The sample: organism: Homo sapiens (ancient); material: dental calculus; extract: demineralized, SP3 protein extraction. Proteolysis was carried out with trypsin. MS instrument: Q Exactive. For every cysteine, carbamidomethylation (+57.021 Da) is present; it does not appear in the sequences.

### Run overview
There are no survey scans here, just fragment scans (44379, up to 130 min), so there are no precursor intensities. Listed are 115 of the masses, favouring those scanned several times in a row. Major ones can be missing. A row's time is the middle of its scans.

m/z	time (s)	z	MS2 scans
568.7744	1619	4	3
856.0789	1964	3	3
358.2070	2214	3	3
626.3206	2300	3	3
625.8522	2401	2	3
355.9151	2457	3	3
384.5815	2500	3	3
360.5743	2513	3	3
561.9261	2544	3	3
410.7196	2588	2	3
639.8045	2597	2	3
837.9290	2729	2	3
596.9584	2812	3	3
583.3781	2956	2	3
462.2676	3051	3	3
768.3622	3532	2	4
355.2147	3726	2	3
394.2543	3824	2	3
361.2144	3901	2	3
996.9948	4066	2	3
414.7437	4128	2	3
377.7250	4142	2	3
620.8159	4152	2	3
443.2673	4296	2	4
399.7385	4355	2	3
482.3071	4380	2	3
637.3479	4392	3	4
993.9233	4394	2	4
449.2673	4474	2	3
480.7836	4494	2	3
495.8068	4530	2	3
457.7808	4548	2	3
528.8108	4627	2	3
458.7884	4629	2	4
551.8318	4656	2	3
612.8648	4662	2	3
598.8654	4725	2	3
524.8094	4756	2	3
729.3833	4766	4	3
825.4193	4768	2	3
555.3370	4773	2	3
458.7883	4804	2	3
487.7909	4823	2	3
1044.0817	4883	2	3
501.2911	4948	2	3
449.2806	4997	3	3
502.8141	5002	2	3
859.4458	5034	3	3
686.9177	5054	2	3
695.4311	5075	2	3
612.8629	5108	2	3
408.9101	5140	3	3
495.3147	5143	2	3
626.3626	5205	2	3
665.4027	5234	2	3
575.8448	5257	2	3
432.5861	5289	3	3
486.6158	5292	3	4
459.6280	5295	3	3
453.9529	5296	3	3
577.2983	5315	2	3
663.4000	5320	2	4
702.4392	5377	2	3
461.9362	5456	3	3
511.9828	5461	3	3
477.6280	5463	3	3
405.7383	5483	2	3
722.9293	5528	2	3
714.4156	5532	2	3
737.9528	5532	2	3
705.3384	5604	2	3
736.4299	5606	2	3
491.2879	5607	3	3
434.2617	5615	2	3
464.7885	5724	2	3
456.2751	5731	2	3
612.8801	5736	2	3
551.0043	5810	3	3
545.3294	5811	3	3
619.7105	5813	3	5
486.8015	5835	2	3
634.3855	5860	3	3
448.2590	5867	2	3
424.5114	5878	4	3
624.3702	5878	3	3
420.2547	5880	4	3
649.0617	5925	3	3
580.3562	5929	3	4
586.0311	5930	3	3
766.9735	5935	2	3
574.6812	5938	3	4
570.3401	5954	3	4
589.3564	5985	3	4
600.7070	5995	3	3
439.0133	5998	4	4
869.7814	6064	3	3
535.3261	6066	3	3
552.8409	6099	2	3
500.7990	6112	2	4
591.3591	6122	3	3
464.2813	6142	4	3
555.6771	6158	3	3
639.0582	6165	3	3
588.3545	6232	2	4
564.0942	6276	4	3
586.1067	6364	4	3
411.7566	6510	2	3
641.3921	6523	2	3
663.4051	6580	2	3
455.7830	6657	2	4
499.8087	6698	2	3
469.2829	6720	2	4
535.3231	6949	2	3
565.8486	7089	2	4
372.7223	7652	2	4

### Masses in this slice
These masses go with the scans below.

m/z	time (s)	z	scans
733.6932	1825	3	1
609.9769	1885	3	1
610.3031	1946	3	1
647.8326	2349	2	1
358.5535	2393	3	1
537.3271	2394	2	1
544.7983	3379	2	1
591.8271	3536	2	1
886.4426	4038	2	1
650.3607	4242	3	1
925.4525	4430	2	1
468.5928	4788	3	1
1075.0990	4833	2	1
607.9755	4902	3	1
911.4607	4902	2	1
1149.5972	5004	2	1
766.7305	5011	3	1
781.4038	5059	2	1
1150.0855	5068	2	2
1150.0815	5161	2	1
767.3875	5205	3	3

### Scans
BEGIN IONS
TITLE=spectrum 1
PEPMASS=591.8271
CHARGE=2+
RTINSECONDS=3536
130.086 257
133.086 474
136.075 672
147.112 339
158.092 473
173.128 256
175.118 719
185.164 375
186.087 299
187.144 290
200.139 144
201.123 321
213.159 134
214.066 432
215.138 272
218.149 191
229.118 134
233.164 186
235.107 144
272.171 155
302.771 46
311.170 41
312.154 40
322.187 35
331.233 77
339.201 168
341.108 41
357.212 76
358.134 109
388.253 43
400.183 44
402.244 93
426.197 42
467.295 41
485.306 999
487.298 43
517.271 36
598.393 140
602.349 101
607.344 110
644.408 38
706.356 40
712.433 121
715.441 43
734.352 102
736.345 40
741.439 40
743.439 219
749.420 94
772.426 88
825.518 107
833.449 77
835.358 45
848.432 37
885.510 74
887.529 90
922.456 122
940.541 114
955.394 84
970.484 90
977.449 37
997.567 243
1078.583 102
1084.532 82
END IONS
Match: NAGDLNIPGLAK
Match confidence: very strong
Marked peaks:
| m/z | ion |
|---|---|
| 147.112 | y1 |
| 218.149 | y2 |
| 331.233 | y3 |
| 388.253 | y4 |
| 485.306 | y5 |
| 598.393 | y6 |
| 712.433 | y7 |
| 825.518 | y8 |
| 940.541 | y9 |
| 997.567 | y10 |
| 186.087 | b2 |
| 358.134 | b4 |
| 130.086 | y1-NH3 |
| 200.139 | y2-H2O |
| 201.123 | y2-NH3 |
| 341.108 | b4-NH3 |
| 158.092 | a2 |
| 339.201 | int PGLA |
| 400.183 | int GDLN |

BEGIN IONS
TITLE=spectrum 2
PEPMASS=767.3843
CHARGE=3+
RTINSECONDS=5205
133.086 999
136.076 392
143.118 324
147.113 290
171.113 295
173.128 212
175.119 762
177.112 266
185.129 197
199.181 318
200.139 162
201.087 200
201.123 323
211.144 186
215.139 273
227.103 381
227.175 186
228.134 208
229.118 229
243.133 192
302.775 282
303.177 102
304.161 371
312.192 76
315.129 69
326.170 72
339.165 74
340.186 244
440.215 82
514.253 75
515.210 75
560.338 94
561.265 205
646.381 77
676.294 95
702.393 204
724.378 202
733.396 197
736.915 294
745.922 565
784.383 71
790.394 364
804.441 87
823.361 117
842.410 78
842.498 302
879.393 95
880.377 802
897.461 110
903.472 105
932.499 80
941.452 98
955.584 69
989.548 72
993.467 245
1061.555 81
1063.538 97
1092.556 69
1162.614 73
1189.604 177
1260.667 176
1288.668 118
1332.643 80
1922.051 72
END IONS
Match: AVANVN(+0.98)DVIAPEIIGFDAADQ(+0.98)R
Match confidence: moderate
Alternative assignments: AVAN(+0.98)VNDVIAPEIIGFDAADQ(+0.98)R - very weak
These differ only in where the modification sits.
Marked peaks for the leading candidate:
| m/z | ion |
|---|---|
| 175.119 | y1 |
| 304.161 | y2 |
| 561.265 | y5 |
| 676.294 | y6 |
| 823.361 | y7 |
| 880.377 | y8 |
| 993.467 | y9 |
| 1332.643 | y12 |
| 171.113 | b2 |
| 784.383 | b8 |
| 897.461 | b9 |
| 339.165 | b4-NH3 |
| 143.118 | a2 |
| 340.186 | int PEI |

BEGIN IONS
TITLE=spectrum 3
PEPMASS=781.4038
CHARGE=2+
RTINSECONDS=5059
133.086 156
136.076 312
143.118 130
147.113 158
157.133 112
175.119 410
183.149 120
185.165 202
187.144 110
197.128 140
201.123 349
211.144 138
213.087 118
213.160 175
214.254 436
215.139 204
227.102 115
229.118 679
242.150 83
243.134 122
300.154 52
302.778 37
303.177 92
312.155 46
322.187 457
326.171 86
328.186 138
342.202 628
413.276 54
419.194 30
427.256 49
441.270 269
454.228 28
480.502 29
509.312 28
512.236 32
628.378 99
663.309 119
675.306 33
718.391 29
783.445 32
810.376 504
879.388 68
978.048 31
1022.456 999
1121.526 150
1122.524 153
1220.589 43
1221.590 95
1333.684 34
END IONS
Match: VEIVVPDFPEDFR
Match confidence: very strong
Marked peaks:
| m/z | ion |
|---|---|
| 175.119 | y1 |
| 322.187 | y2 |
| 663.309 | y5 |
| 810.376 | y6 |
| 1022.456 | y8 |
| 1121.526 | y9 |
| 1220.589 | y10 |
| 1333.684 | y11 |
| 229.118 | b2 |
| 342.202 | b3 |
| 441.270 | b4 |
| 201.123 | a2 |
| 413.276 | a4 |
| 185.165 | int IV-CO |
| 197.128 | int VP |
| 213.087 | int PD |
| 213.160 | int IV |
| 215.139 | int EI-CO |
| 227.102 | int PE |
| 243.134 | int EI |
| 312.155 | int VPD |
| 1122.524 | y9 iso1 |

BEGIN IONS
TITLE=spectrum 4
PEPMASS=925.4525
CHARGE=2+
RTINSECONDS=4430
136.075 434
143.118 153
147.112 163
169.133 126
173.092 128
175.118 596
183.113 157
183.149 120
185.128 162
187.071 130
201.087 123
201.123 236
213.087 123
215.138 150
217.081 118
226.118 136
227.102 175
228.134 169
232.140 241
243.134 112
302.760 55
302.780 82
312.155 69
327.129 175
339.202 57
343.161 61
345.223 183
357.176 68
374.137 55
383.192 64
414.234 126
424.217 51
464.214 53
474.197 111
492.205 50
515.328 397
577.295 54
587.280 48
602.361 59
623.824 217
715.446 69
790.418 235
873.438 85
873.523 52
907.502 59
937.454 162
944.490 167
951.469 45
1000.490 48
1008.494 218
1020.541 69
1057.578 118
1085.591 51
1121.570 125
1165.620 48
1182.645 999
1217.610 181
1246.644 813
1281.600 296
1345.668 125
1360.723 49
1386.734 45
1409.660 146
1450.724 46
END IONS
Match: LGNGVQCLAM(+15.99)GW(+31.99)GLLGR
Match confidence: strong
Marked peaks:
| m/z | ion |
|---|---|
| 175.118 | y1 |
| 232.140 | y2 |
| 345.223 | y3 |
| 515.328 | y5 |
| 790.418 | y7 |
| 937.454 | y8 |
| 1008.494 | y9 |
| 1121.570 | y10 |
| 1281.600 | y11 |
| 1409.660 | y12 |
| 944.490 | y9-CH4SO |
| 1057.578 | y10-CH4SO |
| 1217.610 | y11-CH4SO |
| 1345.668 | y12-CH4SO |
| 424.217 | b5-NH3 |
| 143.118 | a2 |

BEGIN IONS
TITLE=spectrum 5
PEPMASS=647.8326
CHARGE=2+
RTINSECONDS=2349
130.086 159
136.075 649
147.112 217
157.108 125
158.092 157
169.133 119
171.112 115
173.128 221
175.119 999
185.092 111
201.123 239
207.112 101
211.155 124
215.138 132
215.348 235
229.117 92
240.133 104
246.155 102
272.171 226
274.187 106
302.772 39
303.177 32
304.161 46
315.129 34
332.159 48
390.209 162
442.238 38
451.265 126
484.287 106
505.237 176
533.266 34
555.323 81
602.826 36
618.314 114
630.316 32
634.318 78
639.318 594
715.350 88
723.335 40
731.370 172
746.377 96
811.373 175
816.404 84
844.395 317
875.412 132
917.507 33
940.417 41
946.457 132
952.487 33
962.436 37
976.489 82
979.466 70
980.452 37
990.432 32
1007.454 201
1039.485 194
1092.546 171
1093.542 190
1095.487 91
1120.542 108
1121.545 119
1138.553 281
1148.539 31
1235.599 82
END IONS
Match: RVVEACEYLR
Match confidence: very strong
Marked peaks:
| m/z | ion |
|---|---|
| 175.119 | y1 |
| 451.265 | y3 |
| 811.373 | y6 |
| 940.417 | y7 |
| 1039.485 | y8 |
| 1138.553 | y9 |
| 484.287 | b4 |
| 555.323 | b5 |
| 715.350 | b6 |
| 844.395 | b7 |
| 1007.454 | b8 |
| 1120.542 | b9 |
| 157.108 | y1-H2O |
| 158.092 | y1-NH3 |
| 990.432 | b8-NH3 |
| 816.404 | a7 |
| 979.466 | a8 |
| 1092.546 | a9 |
| 639.318 | precursor-NH3(2+) |
| 201.123 | int VE-CO |
| 229.117 | int VE |
| 136.075 | imm. Y |
| 1093.542 | a9 iso1 |
| 1121.545 | b9 iso1 |

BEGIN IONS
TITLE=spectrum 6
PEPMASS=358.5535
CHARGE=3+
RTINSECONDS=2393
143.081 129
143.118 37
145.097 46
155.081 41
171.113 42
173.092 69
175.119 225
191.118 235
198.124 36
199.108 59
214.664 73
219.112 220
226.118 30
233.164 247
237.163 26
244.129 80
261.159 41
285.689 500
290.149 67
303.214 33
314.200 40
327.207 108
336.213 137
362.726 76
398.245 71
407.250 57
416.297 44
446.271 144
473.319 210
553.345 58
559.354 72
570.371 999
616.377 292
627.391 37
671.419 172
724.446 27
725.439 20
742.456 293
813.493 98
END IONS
Match: IFAATPGLKR
Match confidence: very strong
Marked peaks:
| m/z | ion |
|---|---|
| 175.119 | y1 |
| 303.214 | y2 |
| 416.297 | y3 |
| 473.319 | y4 |
| 237.163 | y4(2+) |
| 570.371 | y5 |
| 285.689 | y5(2+) |
| 671.419 | y6 |
| 336.213 | y6(2+) |
| 742.456 | y7 |
| 813.493 | y8 |
| 407.250 | y8(2+) |
| 261.159 | b2 |
| 553.345 | y5-NH3 |
| 327.207 | y6-H2O(2+) |
| 724.446 | y7-H2O |
| 362.726 | y7-H2O(2+) |
| 398.245 | y8-H2O(2+) |
| 233.164 | a2 |
| 143.081 | int AA |
| 143.118 | int GL-CO |
| 145.097 | int AT-CO |
| 155.081 | int PG |
| 171.113 | int GL |
| 173.092 | int AT |
| 191.118 | int FA-CO |
| 199.108 | int TP |
| 219.112 | int FA |
| 226.118 | int AAT-H2O |
| 244.129 | int AAT |
| 290.149 | int FAA |

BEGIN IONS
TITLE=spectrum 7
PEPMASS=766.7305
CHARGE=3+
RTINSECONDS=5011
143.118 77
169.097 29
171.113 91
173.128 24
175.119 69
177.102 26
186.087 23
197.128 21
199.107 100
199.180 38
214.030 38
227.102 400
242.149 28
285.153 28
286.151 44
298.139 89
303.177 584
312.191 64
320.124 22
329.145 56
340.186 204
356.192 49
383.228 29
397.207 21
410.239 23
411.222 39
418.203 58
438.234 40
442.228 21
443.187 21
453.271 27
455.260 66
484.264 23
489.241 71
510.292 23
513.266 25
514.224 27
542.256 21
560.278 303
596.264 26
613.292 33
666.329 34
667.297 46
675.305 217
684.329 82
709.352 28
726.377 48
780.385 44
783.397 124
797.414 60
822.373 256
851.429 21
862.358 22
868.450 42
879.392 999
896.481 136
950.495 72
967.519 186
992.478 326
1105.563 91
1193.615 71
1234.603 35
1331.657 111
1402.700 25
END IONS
Match: AVANVNDVIAPEIIGFDAADQR
Match confidence: very strong
Marked peaks:
| m/z | ion |
|---|---|
| 175.119 | y1 |
| 303.177 | y2 |
| 418.203 | y3 |
| 489.241 | y4 |
| 560.278 | y5 |
| 675.305 | y6 |
| 822.373 | y7 |
| 879.392 | y8 |
| 992.478 | y9 |
| 1105.563 | y10 |
| 1234.603 | y11 |
| 1331.657 | y12 |
| 666.329 | y12(2+) |
| 1402.700 | y13 |
| 171.113 | b2 |
| 242.149 | b3 |
| 356.192 | b4 |
| 455.260 | b5 |
| 684.329 | b7 |
| 783.397 | b8 |
| 896.481 | b9 |
| 967.519 | b10 |
| 1193.615 | b12 |
| 286.151 | y2-NH3 |
| 438.234 | b5-NH3 |
| 667.297 | b7-NH3 |
| 950.495 | b10-NH3 |
| 143.118 | a2 |
| 169.097 | int AP |
| 186.087 | int AN |
| 199.107 | int PE-CO |
| 227.102 | int PE |
| 285.153 | int VAN |
| 298.139 | int APE |
| 320.124 | int GFD |
| 329.145 | int VND |
| 340.186 | int PEI |
| 411.222 | int IAPE |
| 442.228 | int NDVI |
| 443.187 | int NVND |
| 453.271 | int PEII |
| 510.292 | int PEIIG |

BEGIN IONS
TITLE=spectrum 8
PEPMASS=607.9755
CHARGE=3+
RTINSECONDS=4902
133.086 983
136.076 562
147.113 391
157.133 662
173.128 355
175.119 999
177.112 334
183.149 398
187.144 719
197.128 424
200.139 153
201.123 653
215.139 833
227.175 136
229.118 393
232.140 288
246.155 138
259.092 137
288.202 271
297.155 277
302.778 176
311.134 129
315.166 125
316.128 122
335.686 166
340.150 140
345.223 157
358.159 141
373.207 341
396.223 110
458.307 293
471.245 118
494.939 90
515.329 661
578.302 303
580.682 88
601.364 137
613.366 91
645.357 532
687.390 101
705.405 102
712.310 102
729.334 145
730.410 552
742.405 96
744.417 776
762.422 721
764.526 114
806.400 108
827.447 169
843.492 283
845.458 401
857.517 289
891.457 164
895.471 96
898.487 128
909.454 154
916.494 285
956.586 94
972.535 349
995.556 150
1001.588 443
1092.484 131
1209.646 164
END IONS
Against scan 4, the neutral mass is about 27.99 Da lighter. The peaks in common include that scan's y1, y2, y3 and y5. Moved by the same mass: that scan's y7 to 762.422, y8 to 909.454.
Match: LGNGVQCLAM(+15.99)GW(+3.99)GLLGR
Match confidence: strong
Marked peaks:
| m/z | ion |
|---|---|
| 175.119 | y1 |
| 232.140 | y2 |
| 345.223 | y3 |
| 458.307 | y4 |
| 515.329 | y5 |
| 705.405 | y6 |
| 762.422 | y7 |
| 909.454 | y8 |
| 729.334 | b7 |
| 373.207 | y7-NH3(2+) |
| 845.458 | y8-CH4SO |
| 916.494 | y9-CH4SO |
| 712.310 | b7-NH3 |

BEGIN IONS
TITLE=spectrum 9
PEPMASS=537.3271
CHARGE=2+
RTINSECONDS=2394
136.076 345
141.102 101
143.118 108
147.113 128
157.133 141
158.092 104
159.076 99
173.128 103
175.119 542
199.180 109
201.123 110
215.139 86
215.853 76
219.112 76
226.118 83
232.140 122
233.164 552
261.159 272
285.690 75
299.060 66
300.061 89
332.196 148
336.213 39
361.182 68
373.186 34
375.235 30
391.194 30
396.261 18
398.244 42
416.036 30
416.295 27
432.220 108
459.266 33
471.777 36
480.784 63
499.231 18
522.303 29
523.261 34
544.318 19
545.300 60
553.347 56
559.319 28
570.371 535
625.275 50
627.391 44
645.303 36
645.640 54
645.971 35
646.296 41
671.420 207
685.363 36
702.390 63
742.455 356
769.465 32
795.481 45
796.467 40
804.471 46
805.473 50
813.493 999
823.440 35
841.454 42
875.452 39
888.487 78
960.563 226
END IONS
Same neutral mass as scan 6, at another charge and at about the same time. Recurring here: that scan's y1, y3, y5, y5(2+), y6, y6(2+), y7 and y8.
Match: IFAATPGLKR
Match confidence: very strong
Marked peaks:
| m/z | ion |
|---|---|
| 175.119 | y1 |
| 416.295 | y3 |
| 570.371 | y5 |
| 285.690 | y5(2+) |
| 671.420 | y6 |
| 336.213 | y6(2+) |
| 742.455 | y7 |
| 813.493 | y8 |
| 960.563 | y9 |
| 480.784 | y9(2+) |
| 261.159 | b2 |
| 332.196 | b3 |
| 158.092 | y1-NH3 |
| 553.347 | y5-NH3 |
| 795.481 | y8-H2O |
| 796.467 | y8-NH3 |
| 398.244 | y8-H2O(2+) |
| 471.777 | y9-H2O(2+) |
| 233.164 | a2 |
| 219.112 | int FA |
| 391.194 | int FAAT |
| 396.261 | int PGLK |

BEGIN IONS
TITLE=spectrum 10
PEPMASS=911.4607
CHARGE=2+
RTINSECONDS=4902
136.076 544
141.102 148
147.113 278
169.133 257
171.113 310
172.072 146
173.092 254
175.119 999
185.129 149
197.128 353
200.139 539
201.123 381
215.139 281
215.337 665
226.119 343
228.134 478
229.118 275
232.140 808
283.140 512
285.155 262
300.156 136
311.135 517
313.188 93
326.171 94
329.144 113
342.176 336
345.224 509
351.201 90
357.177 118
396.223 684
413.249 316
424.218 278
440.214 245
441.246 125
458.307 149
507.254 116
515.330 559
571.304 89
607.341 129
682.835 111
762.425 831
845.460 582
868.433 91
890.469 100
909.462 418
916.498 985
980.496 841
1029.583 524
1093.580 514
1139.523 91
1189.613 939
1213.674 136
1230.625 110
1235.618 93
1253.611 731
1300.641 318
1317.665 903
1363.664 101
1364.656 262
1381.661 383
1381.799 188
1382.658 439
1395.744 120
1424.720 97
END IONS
Same neutral mass as scan 8, at another charge and at about the same time. Recurring here: scan 8's y1, y2, y3, y4, y5, y7 and y8.
Match: LGNGVQCLAM(+15.99)GW(+3.99)GLLGR
Match confidence: strong
Marked peaks:
| m/z | ion |
|---|---|
| 175.119 | y1 |
| 232.140 | y2 |
| 345.224 | y3 |
| 458.307 | y4 |
| 515.330 | y5 |
| 762.425 | y7 |
| 909.462 | y8 |
| 980.496 | y9 |
| 1093.580 | y10 |
| 1253.611 | y11 |
| 1381.661 | y12 |
| 171.113 | b2 |
| 285.155 | b3 |
| 342.176 | b4 |
| 441.246 | b5 |
| 845.460 | y8-CH4SO |
| 916.498 | y9-CH4SO |
| 1029.583 | y10-CH4SO |
| 1189.613 | y11-CH4SO |
| 1317.665 | y12-CH4SO |
| 424.218 | b5-NH3 |
| 413.249 | a5 |
| 1382.658 | y12 iso1 |

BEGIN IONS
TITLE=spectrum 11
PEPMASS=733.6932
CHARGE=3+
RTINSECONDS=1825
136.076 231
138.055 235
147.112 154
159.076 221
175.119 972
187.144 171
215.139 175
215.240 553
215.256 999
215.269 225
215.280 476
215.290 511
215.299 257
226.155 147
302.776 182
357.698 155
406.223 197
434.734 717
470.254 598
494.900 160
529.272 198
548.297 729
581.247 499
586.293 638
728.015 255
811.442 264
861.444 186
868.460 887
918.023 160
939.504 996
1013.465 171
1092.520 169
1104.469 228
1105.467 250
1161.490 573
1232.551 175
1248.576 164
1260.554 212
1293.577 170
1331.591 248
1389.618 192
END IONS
Match: ADRLIAPMAVGEECPTTPN(+0.98)R
Match confidence: moderate
Marked peaks:
| m/z | ion |
|---|---|
| 175.119 | y1 |
| 1104.469 | y9 |
| 1161.490 | y10 |
| 581.247 | y10(2+) |
| 1260.554 | y11 |
| 1331.591 | y12 |
| 868.460 | b8 |
| 434.734 | b8(2+) |
| 939.504 | b9 |
| 470.254 | b9(2+) |
| 548.297 | b11(2+) |
| 159.076 | a2 |
| 728.015 | precursor-NH3(3+) |
| 1105.467 | y9 iso1 |

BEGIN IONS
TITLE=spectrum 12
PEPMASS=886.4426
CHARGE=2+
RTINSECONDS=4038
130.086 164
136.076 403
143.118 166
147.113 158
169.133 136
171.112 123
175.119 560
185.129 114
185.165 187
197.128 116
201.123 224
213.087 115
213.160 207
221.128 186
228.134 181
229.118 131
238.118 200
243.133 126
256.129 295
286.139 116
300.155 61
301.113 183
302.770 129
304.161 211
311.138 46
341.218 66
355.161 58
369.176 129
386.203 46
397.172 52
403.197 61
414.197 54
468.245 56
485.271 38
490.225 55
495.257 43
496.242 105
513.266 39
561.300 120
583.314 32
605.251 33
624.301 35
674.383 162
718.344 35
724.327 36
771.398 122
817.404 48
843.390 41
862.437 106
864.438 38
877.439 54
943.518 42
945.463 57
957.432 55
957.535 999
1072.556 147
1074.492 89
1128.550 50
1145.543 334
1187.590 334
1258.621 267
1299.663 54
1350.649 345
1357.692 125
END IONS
Match: QGDIVIAEQVIDADER picked at isotope +1
Match confidence: strong
Marked peaks:
| m/z | ion |
|---|---|
| 175.119 | y1 |
| 304.161 | y2 |
| 490.225 | y4 |
| 605.251 | y5 |
| 817.404 | y7 |
| 945.463 | y8 |
| 1145.543 | y10 |
| 1258.621 | y11 |
| 1357.692 | y12 |
| 301.113 | b3 |
| 414.197 | b4 |
| 513.266 | b5 |
| 397.172 | b4-NH3 |
| 495.257 | b5-H2O |
| 496.242 | b5-NH3 |
| 386.203 | a4 |
| 485.271 | a5 |
| 877.439 | precursor-NH3(2+) |
| 286.139 | int GDI |
| 300.155 | int IDA |
| 341.218 | int QVI |

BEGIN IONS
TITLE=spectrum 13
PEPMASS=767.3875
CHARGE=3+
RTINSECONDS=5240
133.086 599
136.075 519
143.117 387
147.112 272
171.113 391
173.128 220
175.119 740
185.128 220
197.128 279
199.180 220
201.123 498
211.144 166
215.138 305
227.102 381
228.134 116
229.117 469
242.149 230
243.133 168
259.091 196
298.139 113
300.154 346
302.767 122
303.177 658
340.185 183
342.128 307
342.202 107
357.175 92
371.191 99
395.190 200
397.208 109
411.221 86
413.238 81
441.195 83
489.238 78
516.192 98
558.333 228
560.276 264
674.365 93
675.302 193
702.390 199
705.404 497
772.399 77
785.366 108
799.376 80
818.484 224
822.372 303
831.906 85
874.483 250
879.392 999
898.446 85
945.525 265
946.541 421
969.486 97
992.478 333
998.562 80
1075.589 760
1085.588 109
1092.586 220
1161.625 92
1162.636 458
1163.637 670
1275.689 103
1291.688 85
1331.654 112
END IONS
Compared with scan 7, this peptide measures about 1.97 Da heavier. Shared peaks include that scan's y2, y4, y5, y6, y7, y8, y9 and y12. Shifted by that mass: scan 7's b8 to 785.366, b9 to 898.446, b10 to 969.486.
Match: AVAN(+0.98)VN(+0.98)DVIAPEIIGFDAADQR
Match confidence: strong
Marked peaks:
| m/z | ion |
|---|---|
| 175.119 | y1 |
| 303.177 | y2 |
| 489.238 | y4 |
| 560.276 | y5 |
| 675.302 | y6 |
| 822.372 | y7 |
| 879.392 | y8 |
| 992.478 | y9 |
| 1331.654 | y12 |
| 171.113 | b2 |
| 242.149 | b3 |
| 357.175 | b4 |
| 785.366 | b8 |
| 898.446 | b9 |
| 969.486 | b10 |
| 143.117 | a2 |
| 298.139 | int APE |
| 340.185 | int PEI |
| 411.221 | int IAPE |
| 413.238 | int EIIG |

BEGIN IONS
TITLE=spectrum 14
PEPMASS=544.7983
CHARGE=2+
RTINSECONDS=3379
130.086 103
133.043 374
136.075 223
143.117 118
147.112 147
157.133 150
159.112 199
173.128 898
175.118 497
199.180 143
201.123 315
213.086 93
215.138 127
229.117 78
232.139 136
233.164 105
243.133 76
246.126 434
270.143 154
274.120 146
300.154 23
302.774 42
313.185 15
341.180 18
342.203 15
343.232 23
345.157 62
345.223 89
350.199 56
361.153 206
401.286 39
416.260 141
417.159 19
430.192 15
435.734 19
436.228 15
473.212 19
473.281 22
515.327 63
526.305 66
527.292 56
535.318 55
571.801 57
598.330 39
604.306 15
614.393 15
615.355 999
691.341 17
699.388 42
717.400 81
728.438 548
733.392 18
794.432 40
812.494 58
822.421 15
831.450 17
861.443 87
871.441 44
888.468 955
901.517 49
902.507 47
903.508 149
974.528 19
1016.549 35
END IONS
Match: SICIAQALGR
Match confidence: very strong
Marked peaks:
| m/z | ion |
|---|---|
| 175.118 | y1 |
| 232.139 | y2 |
| 345.223 | y3 |
| 416.260 | y4 |
| 615.355 | y6 |
| 728.438 | y7 |
| 888.468 | y8 |
| 201.123 | b2 |
| 361.153 | b3 |
| 527.292 | y5-NH3 |
| 598.330 | y6-NH3 |
| 871.441 | y8-NH3 |
| 436.228 | y8-NH3(2+) |
| 173.128 | a2 |
| 246.126 | int IC-CO |
| 274.120 | int IC |
| 313.185 | int IAQ |
| 345.157 | int CIA |
| 473.212 | int CIAQ |
| 133.043 | imm. C(cam) |

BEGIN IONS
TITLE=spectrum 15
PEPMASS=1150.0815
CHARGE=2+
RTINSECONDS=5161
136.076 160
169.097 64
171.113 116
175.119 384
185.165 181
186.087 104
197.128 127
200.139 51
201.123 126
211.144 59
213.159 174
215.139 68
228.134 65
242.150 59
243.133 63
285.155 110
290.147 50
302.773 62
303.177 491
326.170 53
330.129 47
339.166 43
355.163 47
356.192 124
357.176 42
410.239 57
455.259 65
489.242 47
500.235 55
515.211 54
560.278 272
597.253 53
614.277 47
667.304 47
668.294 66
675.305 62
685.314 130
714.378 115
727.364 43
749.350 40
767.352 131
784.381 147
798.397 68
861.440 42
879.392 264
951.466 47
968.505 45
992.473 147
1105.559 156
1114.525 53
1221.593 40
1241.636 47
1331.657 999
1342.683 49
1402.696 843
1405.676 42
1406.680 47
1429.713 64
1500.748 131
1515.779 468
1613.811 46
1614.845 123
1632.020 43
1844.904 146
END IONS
Compared with scan 13, this peptide measures about 0.99 Da lighter. Shared peaks include that scan's y1, y2, y4, y5, y6, y8, y9 and y12. Shifted by that mass: scan 13's b4 to 356.192, b8 to 784.381, b10 to 968.505.
Match: AVANVN(+0.98)DVIAPEIIGFDAADQR
Match confidence: strong
Marked peaks:
| m/z | ion |
|---|---|
| 175.119 | y1 |
| 303.177 | y2 |
| 489.242 | y4 |
| 560.278 | y5 |
| 675.305 | y6 |
| 879.392 | y8 |
| 992.473 | y9 |
| 1105.559 | y10 |
| 1331.657 | y12 |
| 1402.696 | y13 |
| 1515.779 | y14 |
| 1614.845 | y15 |
| 1844.904 | y17 |
| 171.113 | b2 |
| 242.150 | b3 |
| 356.192 | b4 |
| 455.259 | b5 |
| 685.314 | b7 |
| 784.381 | b8 |
| 968.505 | b10 |
| 339.166 | b4-NH3 |
| 667.304 | b7-H2O |
| 668.294 | b7-NH3 |
| 767.352 | b8-NH3 |
| 169.097 | int AP |
| 185.165 | int VI-CO |
| 186.087 | int AN |
| 213.159 | int VI |
| 215.139 | int EI-CO |
| 243.133 | int EI |
| 285.155 | int VAN |
| 330.129 | int VN(+0.98)D |

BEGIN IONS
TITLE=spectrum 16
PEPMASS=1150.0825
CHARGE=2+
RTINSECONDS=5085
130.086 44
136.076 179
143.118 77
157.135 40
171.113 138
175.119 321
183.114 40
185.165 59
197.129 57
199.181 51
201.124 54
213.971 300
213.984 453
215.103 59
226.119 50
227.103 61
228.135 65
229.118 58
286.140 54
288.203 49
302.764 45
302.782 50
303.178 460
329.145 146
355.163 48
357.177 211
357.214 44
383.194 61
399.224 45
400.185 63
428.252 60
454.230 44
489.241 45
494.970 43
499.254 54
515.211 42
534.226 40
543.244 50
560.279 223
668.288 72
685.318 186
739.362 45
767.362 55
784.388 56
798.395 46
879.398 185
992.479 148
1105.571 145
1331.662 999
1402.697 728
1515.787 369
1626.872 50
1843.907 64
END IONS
The same precursor as scan 15. A modification may sit on another residue here, which would move the fragments between the two sites. The peaks in common include that scan's y4, y5, y8, y9, y10, y12, y13 and y14.
Match: AVAN(+0.98)VNDVIAPEIIGFDAADQR
Match confidence: very strong
Marked peaks:
| m/z | ion |
|---|---|
| 175.119 | y1 |
| 303.178 | y2 |
| 489.241 | y4 |
| 560.279 | y5 |
| 879.398 | y8 |
| 992.479 | y9 |
| 1105.571 | y10 |
| 1331.662 | y12 |
| 1402.697 | y13 |
| 1515.787 | y14 |
| 1843.907 | y17 |
| 171.113 | b2 |
| 357.177 | b4 |
| 685.318 | b7 |
| 784.388 | b8 |
| 668.288 | b7-NH3 |
| 767.362 | b8-NH3 |
| 143.118 | a2 |
| 215.103 | int N(+0.98)V |
| 227.103 | int PE |
| 286.140 | int VAN(+0.98) |
| 329.145 | int N(+0.98)VN |
| 399.224 | int DVIA |
| 400.185 | int AN(+0.98)VN |

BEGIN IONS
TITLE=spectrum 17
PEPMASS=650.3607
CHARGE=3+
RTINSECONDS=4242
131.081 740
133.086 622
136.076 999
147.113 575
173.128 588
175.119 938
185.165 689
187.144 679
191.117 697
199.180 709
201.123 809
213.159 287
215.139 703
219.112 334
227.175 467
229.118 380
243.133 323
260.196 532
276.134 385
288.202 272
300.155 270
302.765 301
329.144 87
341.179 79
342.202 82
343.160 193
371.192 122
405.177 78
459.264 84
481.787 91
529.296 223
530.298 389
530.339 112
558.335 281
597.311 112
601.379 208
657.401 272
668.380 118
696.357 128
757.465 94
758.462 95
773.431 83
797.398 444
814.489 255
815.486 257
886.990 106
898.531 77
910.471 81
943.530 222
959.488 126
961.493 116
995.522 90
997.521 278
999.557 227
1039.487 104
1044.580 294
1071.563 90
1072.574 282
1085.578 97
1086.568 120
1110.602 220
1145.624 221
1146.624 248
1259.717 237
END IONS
Match: AFGAELVLTTEGGVAGAVKR picked at isotope +3
Match confidence: strong
Marked peaks:
| m/z | ion |
|---|---|
| 175.119 | y1 |
| 530.339 | y5 |
| 601.379 | y6 |
| 757.465 | y8 |
| 814.489 | y9 |
| 943.530 | y10 |
| 1044.580 | y11 |
| 1145.624 | y12 |
| 219.112 | b2 |
| 276.134 | b3 |
| 191.117 | a2 |
| 758.462 | y8 iso1 |
| 815.486 | y9 iso1 |
| 1146.624 | y12 iso1 |

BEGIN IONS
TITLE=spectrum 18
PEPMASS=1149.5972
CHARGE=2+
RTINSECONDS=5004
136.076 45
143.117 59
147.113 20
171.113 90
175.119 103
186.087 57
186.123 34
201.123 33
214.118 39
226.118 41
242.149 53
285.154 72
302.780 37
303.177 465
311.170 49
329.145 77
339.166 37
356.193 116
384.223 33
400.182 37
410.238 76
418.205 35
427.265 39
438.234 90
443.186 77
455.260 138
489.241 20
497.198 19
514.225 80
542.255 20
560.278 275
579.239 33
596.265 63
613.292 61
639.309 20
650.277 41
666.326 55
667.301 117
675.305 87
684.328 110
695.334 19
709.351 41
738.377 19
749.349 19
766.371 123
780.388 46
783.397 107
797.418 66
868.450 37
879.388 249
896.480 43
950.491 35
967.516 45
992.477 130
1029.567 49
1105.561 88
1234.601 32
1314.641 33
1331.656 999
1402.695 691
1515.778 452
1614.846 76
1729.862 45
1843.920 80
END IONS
The same neutral mass as scan 7, at another charge and at about the same time. Shared peaks include scan 7's y6, y8, y9, y10, y11, y12, y12(2+) and y13.
Match: AVANVNDVIAPEIIGFDAADQR
Match confidence: very strong
Marked peaks:
| m/z | ion |
|---|---|
| 175.119 | y1 |
| 303.177 | y2 |
| 418.205 | y3 |
| 489.241 | y4 |
| 560.278 | y5 |
| 675.305 | y6 |
| 879.388 | y8 |
| 992.477 | y9 |
| 1105.561 | y10 |
| 1234.601 | y11 |
| 1331.656 | y12 |
| 666.326 | y12(2+) |
| 1402.695 | y13 |
| 1515.778 | y14 |
| 1614.846 | y15 |
| 1729.862 | y16 |
| 1843.920 | y17 |
| 171.113 | b2 |
| 242.149 | b3 |
| 356.193 | b4 |
| 455.260 | b5 |
| 684.328 | b7 |
| 783.397 | b8 |
| 896.480 | b9 |
| 967.516 | b10 |
| 1314.641 | y12-NH3 |
| 339.166 | b4-NH3 |
| 438.234 | b5-NH3 |
| 667.301 | b7-NH3 |
| 766.371 | b8-NH3 |
| 950.491 | b10-NH3 |
| 143.117 | a2 |
| 427.265 | a5 |
| 186.087 | int AN |
| 186.123 | int NV-CO |
| 214.118 | int NV |
| 285.154 | int VAN |
| 329.145 | int VND |
| 384.223 | int VANV |
| 443.186 | int NVND |

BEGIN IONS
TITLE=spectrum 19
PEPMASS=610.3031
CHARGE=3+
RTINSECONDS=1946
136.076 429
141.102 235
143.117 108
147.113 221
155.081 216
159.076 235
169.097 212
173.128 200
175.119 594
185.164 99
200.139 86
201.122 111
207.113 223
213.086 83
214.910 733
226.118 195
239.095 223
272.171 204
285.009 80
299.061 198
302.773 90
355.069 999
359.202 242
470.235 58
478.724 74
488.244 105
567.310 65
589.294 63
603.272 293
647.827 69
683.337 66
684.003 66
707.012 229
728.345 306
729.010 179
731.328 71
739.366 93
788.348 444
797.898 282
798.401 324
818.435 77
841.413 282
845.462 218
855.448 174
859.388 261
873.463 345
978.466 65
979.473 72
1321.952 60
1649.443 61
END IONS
Match: FSAVRPAGSPAGQN(+0.98)ESPR
Match confidence: very strong
Marked peaks:
| m/z | ion |
|---|---|
| 175.119 | y1 |
| 272.171 | y2 |
| 359.202 | y3 |
| 488.244 | y4 |
| 603.272 | y5 |
| 731.328 | y6 |
| 788.348 | y7 |
| 859.388 | y8 |
| 478.724 | y9(2+) |
| 797.898 | y16(2+) |
| 841.413 | y17(2+) |
| 873.463 | b9 |
| 470.235 | y4-H2O |
| 855.448 | b9-H2O |
| 207.113 | a2 |
| 845.462 | a9 |
| 226.118 | int PAG |
| 798.401 | y16(2+) iso1 |

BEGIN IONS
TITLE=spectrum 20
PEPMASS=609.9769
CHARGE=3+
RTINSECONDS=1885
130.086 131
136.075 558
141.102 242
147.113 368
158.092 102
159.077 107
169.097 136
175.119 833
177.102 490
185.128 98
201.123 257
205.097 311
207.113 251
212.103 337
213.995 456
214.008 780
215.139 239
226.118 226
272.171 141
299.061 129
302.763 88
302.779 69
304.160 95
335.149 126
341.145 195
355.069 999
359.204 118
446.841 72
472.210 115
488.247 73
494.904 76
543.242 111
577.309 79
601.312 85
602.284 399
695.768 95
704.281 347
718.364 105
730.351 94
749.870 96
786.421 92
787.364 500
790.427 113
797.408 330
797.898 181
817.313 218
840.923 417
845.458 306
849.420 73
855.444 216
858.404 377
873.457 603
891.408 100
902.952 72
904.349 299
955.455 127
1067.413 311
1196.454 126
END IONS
Compared with scan 19, this peptide measures about 0.98 Da lighter. The peaks in common include that scan's b9, y1, y2, y3 and y4. Moved by the same mass, divided by the ion's charge: scan 19's y5 to 602.284, y6 to 730.351, y7 to 787.364, y8 to 858.404, y16(2+) to 797.408.
Match: FSAVRPAGSPAGQNESPR
Match confidence: very strong
Marked peaks:
| m/z | ion |
|---|---|
| 175.119 | y1 |
| 272.171 | y2 |
| 359.204 | y3 |
| 488.247 | y4 |
| 602.284 | y5 |
| 730.351 | y6 |
| 787.364 | y7 |
| 858.404 | y8 |
| 955.455 | y9 |
| 797.408 | y16(2+) |
| 840.923 | y17(2+) |
| 786.421 | b8 |
| 873.457 | b9 |
| 158.092 | y1-NH3 |
| 855.444 | b9-H2O |
| 207.113 | a2 |
| 845.458 | a9 |
| 226.118 | int PAG |

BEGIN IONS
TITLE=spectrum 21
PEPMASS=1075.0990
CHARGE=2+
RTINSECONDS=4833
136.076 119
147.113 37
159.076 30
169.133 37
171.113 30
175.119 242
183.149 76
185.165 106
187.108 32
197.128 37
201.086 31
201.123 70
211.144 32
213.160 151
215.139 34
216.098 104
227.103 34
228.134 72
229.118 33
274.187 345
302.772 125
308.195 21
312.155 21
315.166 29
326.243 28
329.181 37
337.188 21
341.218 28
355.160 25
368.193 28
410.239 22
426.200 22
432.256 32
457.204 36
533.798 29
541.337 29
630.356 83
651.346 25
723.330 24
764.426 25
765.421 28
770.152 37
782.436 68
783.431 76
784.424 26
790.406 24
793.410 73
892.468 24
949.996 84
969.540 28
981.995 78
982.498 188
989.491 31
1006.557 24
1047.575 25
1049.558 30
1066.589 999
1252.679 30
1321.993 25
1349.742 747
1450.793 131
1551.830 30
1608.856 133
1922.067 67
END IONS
Match: VLINTGTTPSVPPIEGLADVR
Match confidence: very strong
Marked peaks:
| m/z | ion |
|---|---|
| 175.119 | y1 |
| 274.187 | y2 |
| 630.356 | y6 |
| 969.540 | y9 |
| 1066.589 | y10 |
| 533.798 | y10(2+) |
| 1252.679 | y12 |
| 1349.742 | y13 |
| 1450.793 | y14 |
| 1551.830 | y15 |
| 1608.856 | y16 |
| 213.160 | b2 |
| 326.243 | b3 |
| 541.337 | b5 |
| 1049.558 | y10-NH3 |
| 782.436 | b8-H2O |
| 783.431 | b8-NH3 |
| 185.165 | a2 |
| 159.076 | int TG |
| 169.133 | int VP-CO |
| 171.113 | int GL |
| 183.149 | int PI-CO |
| 187.108 | int SV |
| 197.128 | int VP |
| 211.144 | int PI |
| 216.098 | int NT |
| 228.134 | int IN |
| 308.195 | int PPI |
| 329.181 | int INT |
| 341.218 | int LIN |

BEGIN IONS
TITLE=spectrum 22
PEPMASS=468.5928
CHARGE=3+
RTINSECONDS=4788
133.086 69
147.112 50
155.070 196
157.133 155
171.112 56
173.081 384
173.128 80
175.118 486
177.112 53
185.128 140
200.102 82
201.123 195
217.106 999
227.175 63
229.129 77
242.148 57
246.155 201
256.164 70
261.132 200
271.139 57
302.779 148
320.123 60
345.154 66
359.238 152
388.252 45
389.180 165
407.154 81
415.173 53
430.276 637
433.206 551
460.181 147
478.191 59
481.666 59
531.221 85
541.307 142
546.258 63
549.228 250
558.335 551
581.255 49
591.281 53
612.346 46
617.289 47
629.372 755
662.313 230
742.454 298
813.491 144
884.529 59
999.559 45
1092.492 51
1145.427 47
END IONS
Match: ISGFDAAIAQALAR
Match confidence: very strong
Marked peaks:
| m/z | ion |
|---|---|
| 175.118 | y1 |
| 246.155 | y2 |
| 359.238 | y3 |
| 430.276 | y4 |
| 558.335 | y5 |
| 629.372 | y6 |
| 742.454 | y7 |
| 813.491 | y8 |
| 884.529 | y9 |
| 999.559 | y10 |
| 201.123 | b2 |
| 591.281 | b6 |
| 662.313 | b7 |
| 229.129 | y2-NH3 |
| 541.307 | y5-NH3 |
| 612.346 | y6-NH3 |
| 173.128 | a2 |
| 157.133 | int AI-CO |
| 185.128 | int AI |
| 200.102 | int AQ |
| 256.164 | int AAI |
| 271.139 | int AQA |
| 320.123 | int GFD |
| 407.154 | int SGFD |

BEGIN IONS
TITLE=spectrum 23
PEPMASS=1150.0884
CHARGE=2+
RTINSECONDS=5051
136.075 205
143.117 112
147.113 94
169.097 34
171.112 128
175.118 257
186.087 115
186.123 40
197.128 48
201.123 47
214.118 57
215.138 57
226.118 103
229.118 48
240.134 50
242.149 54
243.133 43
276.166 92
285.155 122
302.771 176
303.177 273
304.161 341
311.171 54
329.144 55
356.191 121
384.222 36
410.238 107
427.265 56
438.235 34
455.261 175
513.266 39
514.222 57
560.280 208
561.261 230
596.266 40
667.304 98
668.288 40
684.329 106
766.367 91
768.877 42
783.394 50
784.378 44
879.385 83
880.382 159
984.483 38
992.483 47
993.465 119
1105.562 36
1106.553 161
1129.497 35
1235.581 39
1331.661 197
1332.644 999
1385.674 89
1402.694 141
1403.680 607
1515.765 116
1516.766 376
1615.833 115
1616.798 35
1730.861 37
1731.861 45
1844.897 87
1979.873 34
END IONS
Same precursor as scan 15, but 2 min earlier. A modification may sit on another residue here, which would move the fragments between the two sites. The peaks in common include that scan's b2, b3, b4, b5, y1 and y17.
Match: AVANVNDVIAPEIIGFDAADQ(+0.98)R
Match confidence: strong
Marked peaks:
| m/z | ion |
|---|---|
| 175.118 | y1 |
| 304.161 | y2 |
| 561.261 | y5 |
| 880.382 | y8 |
| 993.465 | y9 |
| 1106.553 | y10 |
| 1235.581 | y11 |
| 1332.644 | y12 |
| 1403.680 | y13 |
| 1516.766 | y14 |
| 1615.833 | y15 |
| 1730.861 | y16 |
| 1844.897 | y17 |
| 171.112 | b2 |
| 242.149 | b3 |
| 356.191 | b4 |
| 455.261 | b5 |
| 684.329 | b7 |
| 783.394 | b8 |
| 1385.674 | y13-H2O |
| 1105.562 | y21-H2O(2+) |
| 438.235 | b5-NH3 |
| 667.304 | b7-NH3 |
| 766.367 | b8-NH3 |
| 143.117 | a2 |
| 427.265 | a5 |
| 169.097 | int AP |
| 186.087 | int AN |
| 186.123 | int NV-CO |
| 214.118 | int NV |
| 215.138 | int EI-CO |
| 243.133 | int EI |
| 285.155 | int VAN |
| 329.144 | int VND |
| 384.222 | int VANV |
| 1731.861 | y16 iso1 |

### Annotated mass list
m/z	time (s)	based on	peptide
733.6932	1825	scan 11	ADRLIAPMAVGEECPTTPN(+0.98)R (uncertain)
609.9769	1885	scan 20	FSAVRPAGSPAGQNESPR
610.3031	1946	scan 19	FSAVRPAGSPAGQN(+0.98)ESPR
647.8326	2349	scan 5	RVVEACEYLR
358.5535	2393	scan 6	IFAATPGLKR
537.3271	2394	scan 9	IFAATPGLKR
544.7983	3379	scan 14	SICIAQALGR
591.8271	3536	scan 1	NAGDLNIPGLAK
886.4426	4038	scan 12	QGDIVIAEQVIDADER picked at isotope +1
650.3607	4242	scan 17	AFGAELVLTTEGGVAGAVKR picked at isotope +3
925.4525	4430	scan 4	LGNGVQCLAM(+15.99)GW(+31.99)GLLGR
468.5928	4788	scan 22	ISGFDAAIAQALAR
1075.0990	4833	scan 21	VLINTGTTPSVPPIEGLADVR
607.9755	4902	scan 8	LGNGVQCLAM(+15.99)GW(+3.99)GLLGR
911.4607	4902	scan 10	LGNGVQCLAM(+15.99)GW(+3.99)GLLGR
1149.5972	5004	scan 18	AVANVNDVIAPEIIGFDAADQR
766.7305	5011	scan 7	AVANVNDVIAPEIIGFDAADQR
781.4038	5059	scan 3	VEIVVPDFPEDFR
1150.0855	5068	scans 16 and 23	AVAN(+0.98)VNDVIAPEIIGFDAADQR
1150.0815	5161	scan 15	AVANVN(+0.98)DVIAPEIIGFDAADQR
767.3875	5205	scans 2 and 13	AVAN(+0.98)VN(+0.98)DVIAPEIIGFDAADQR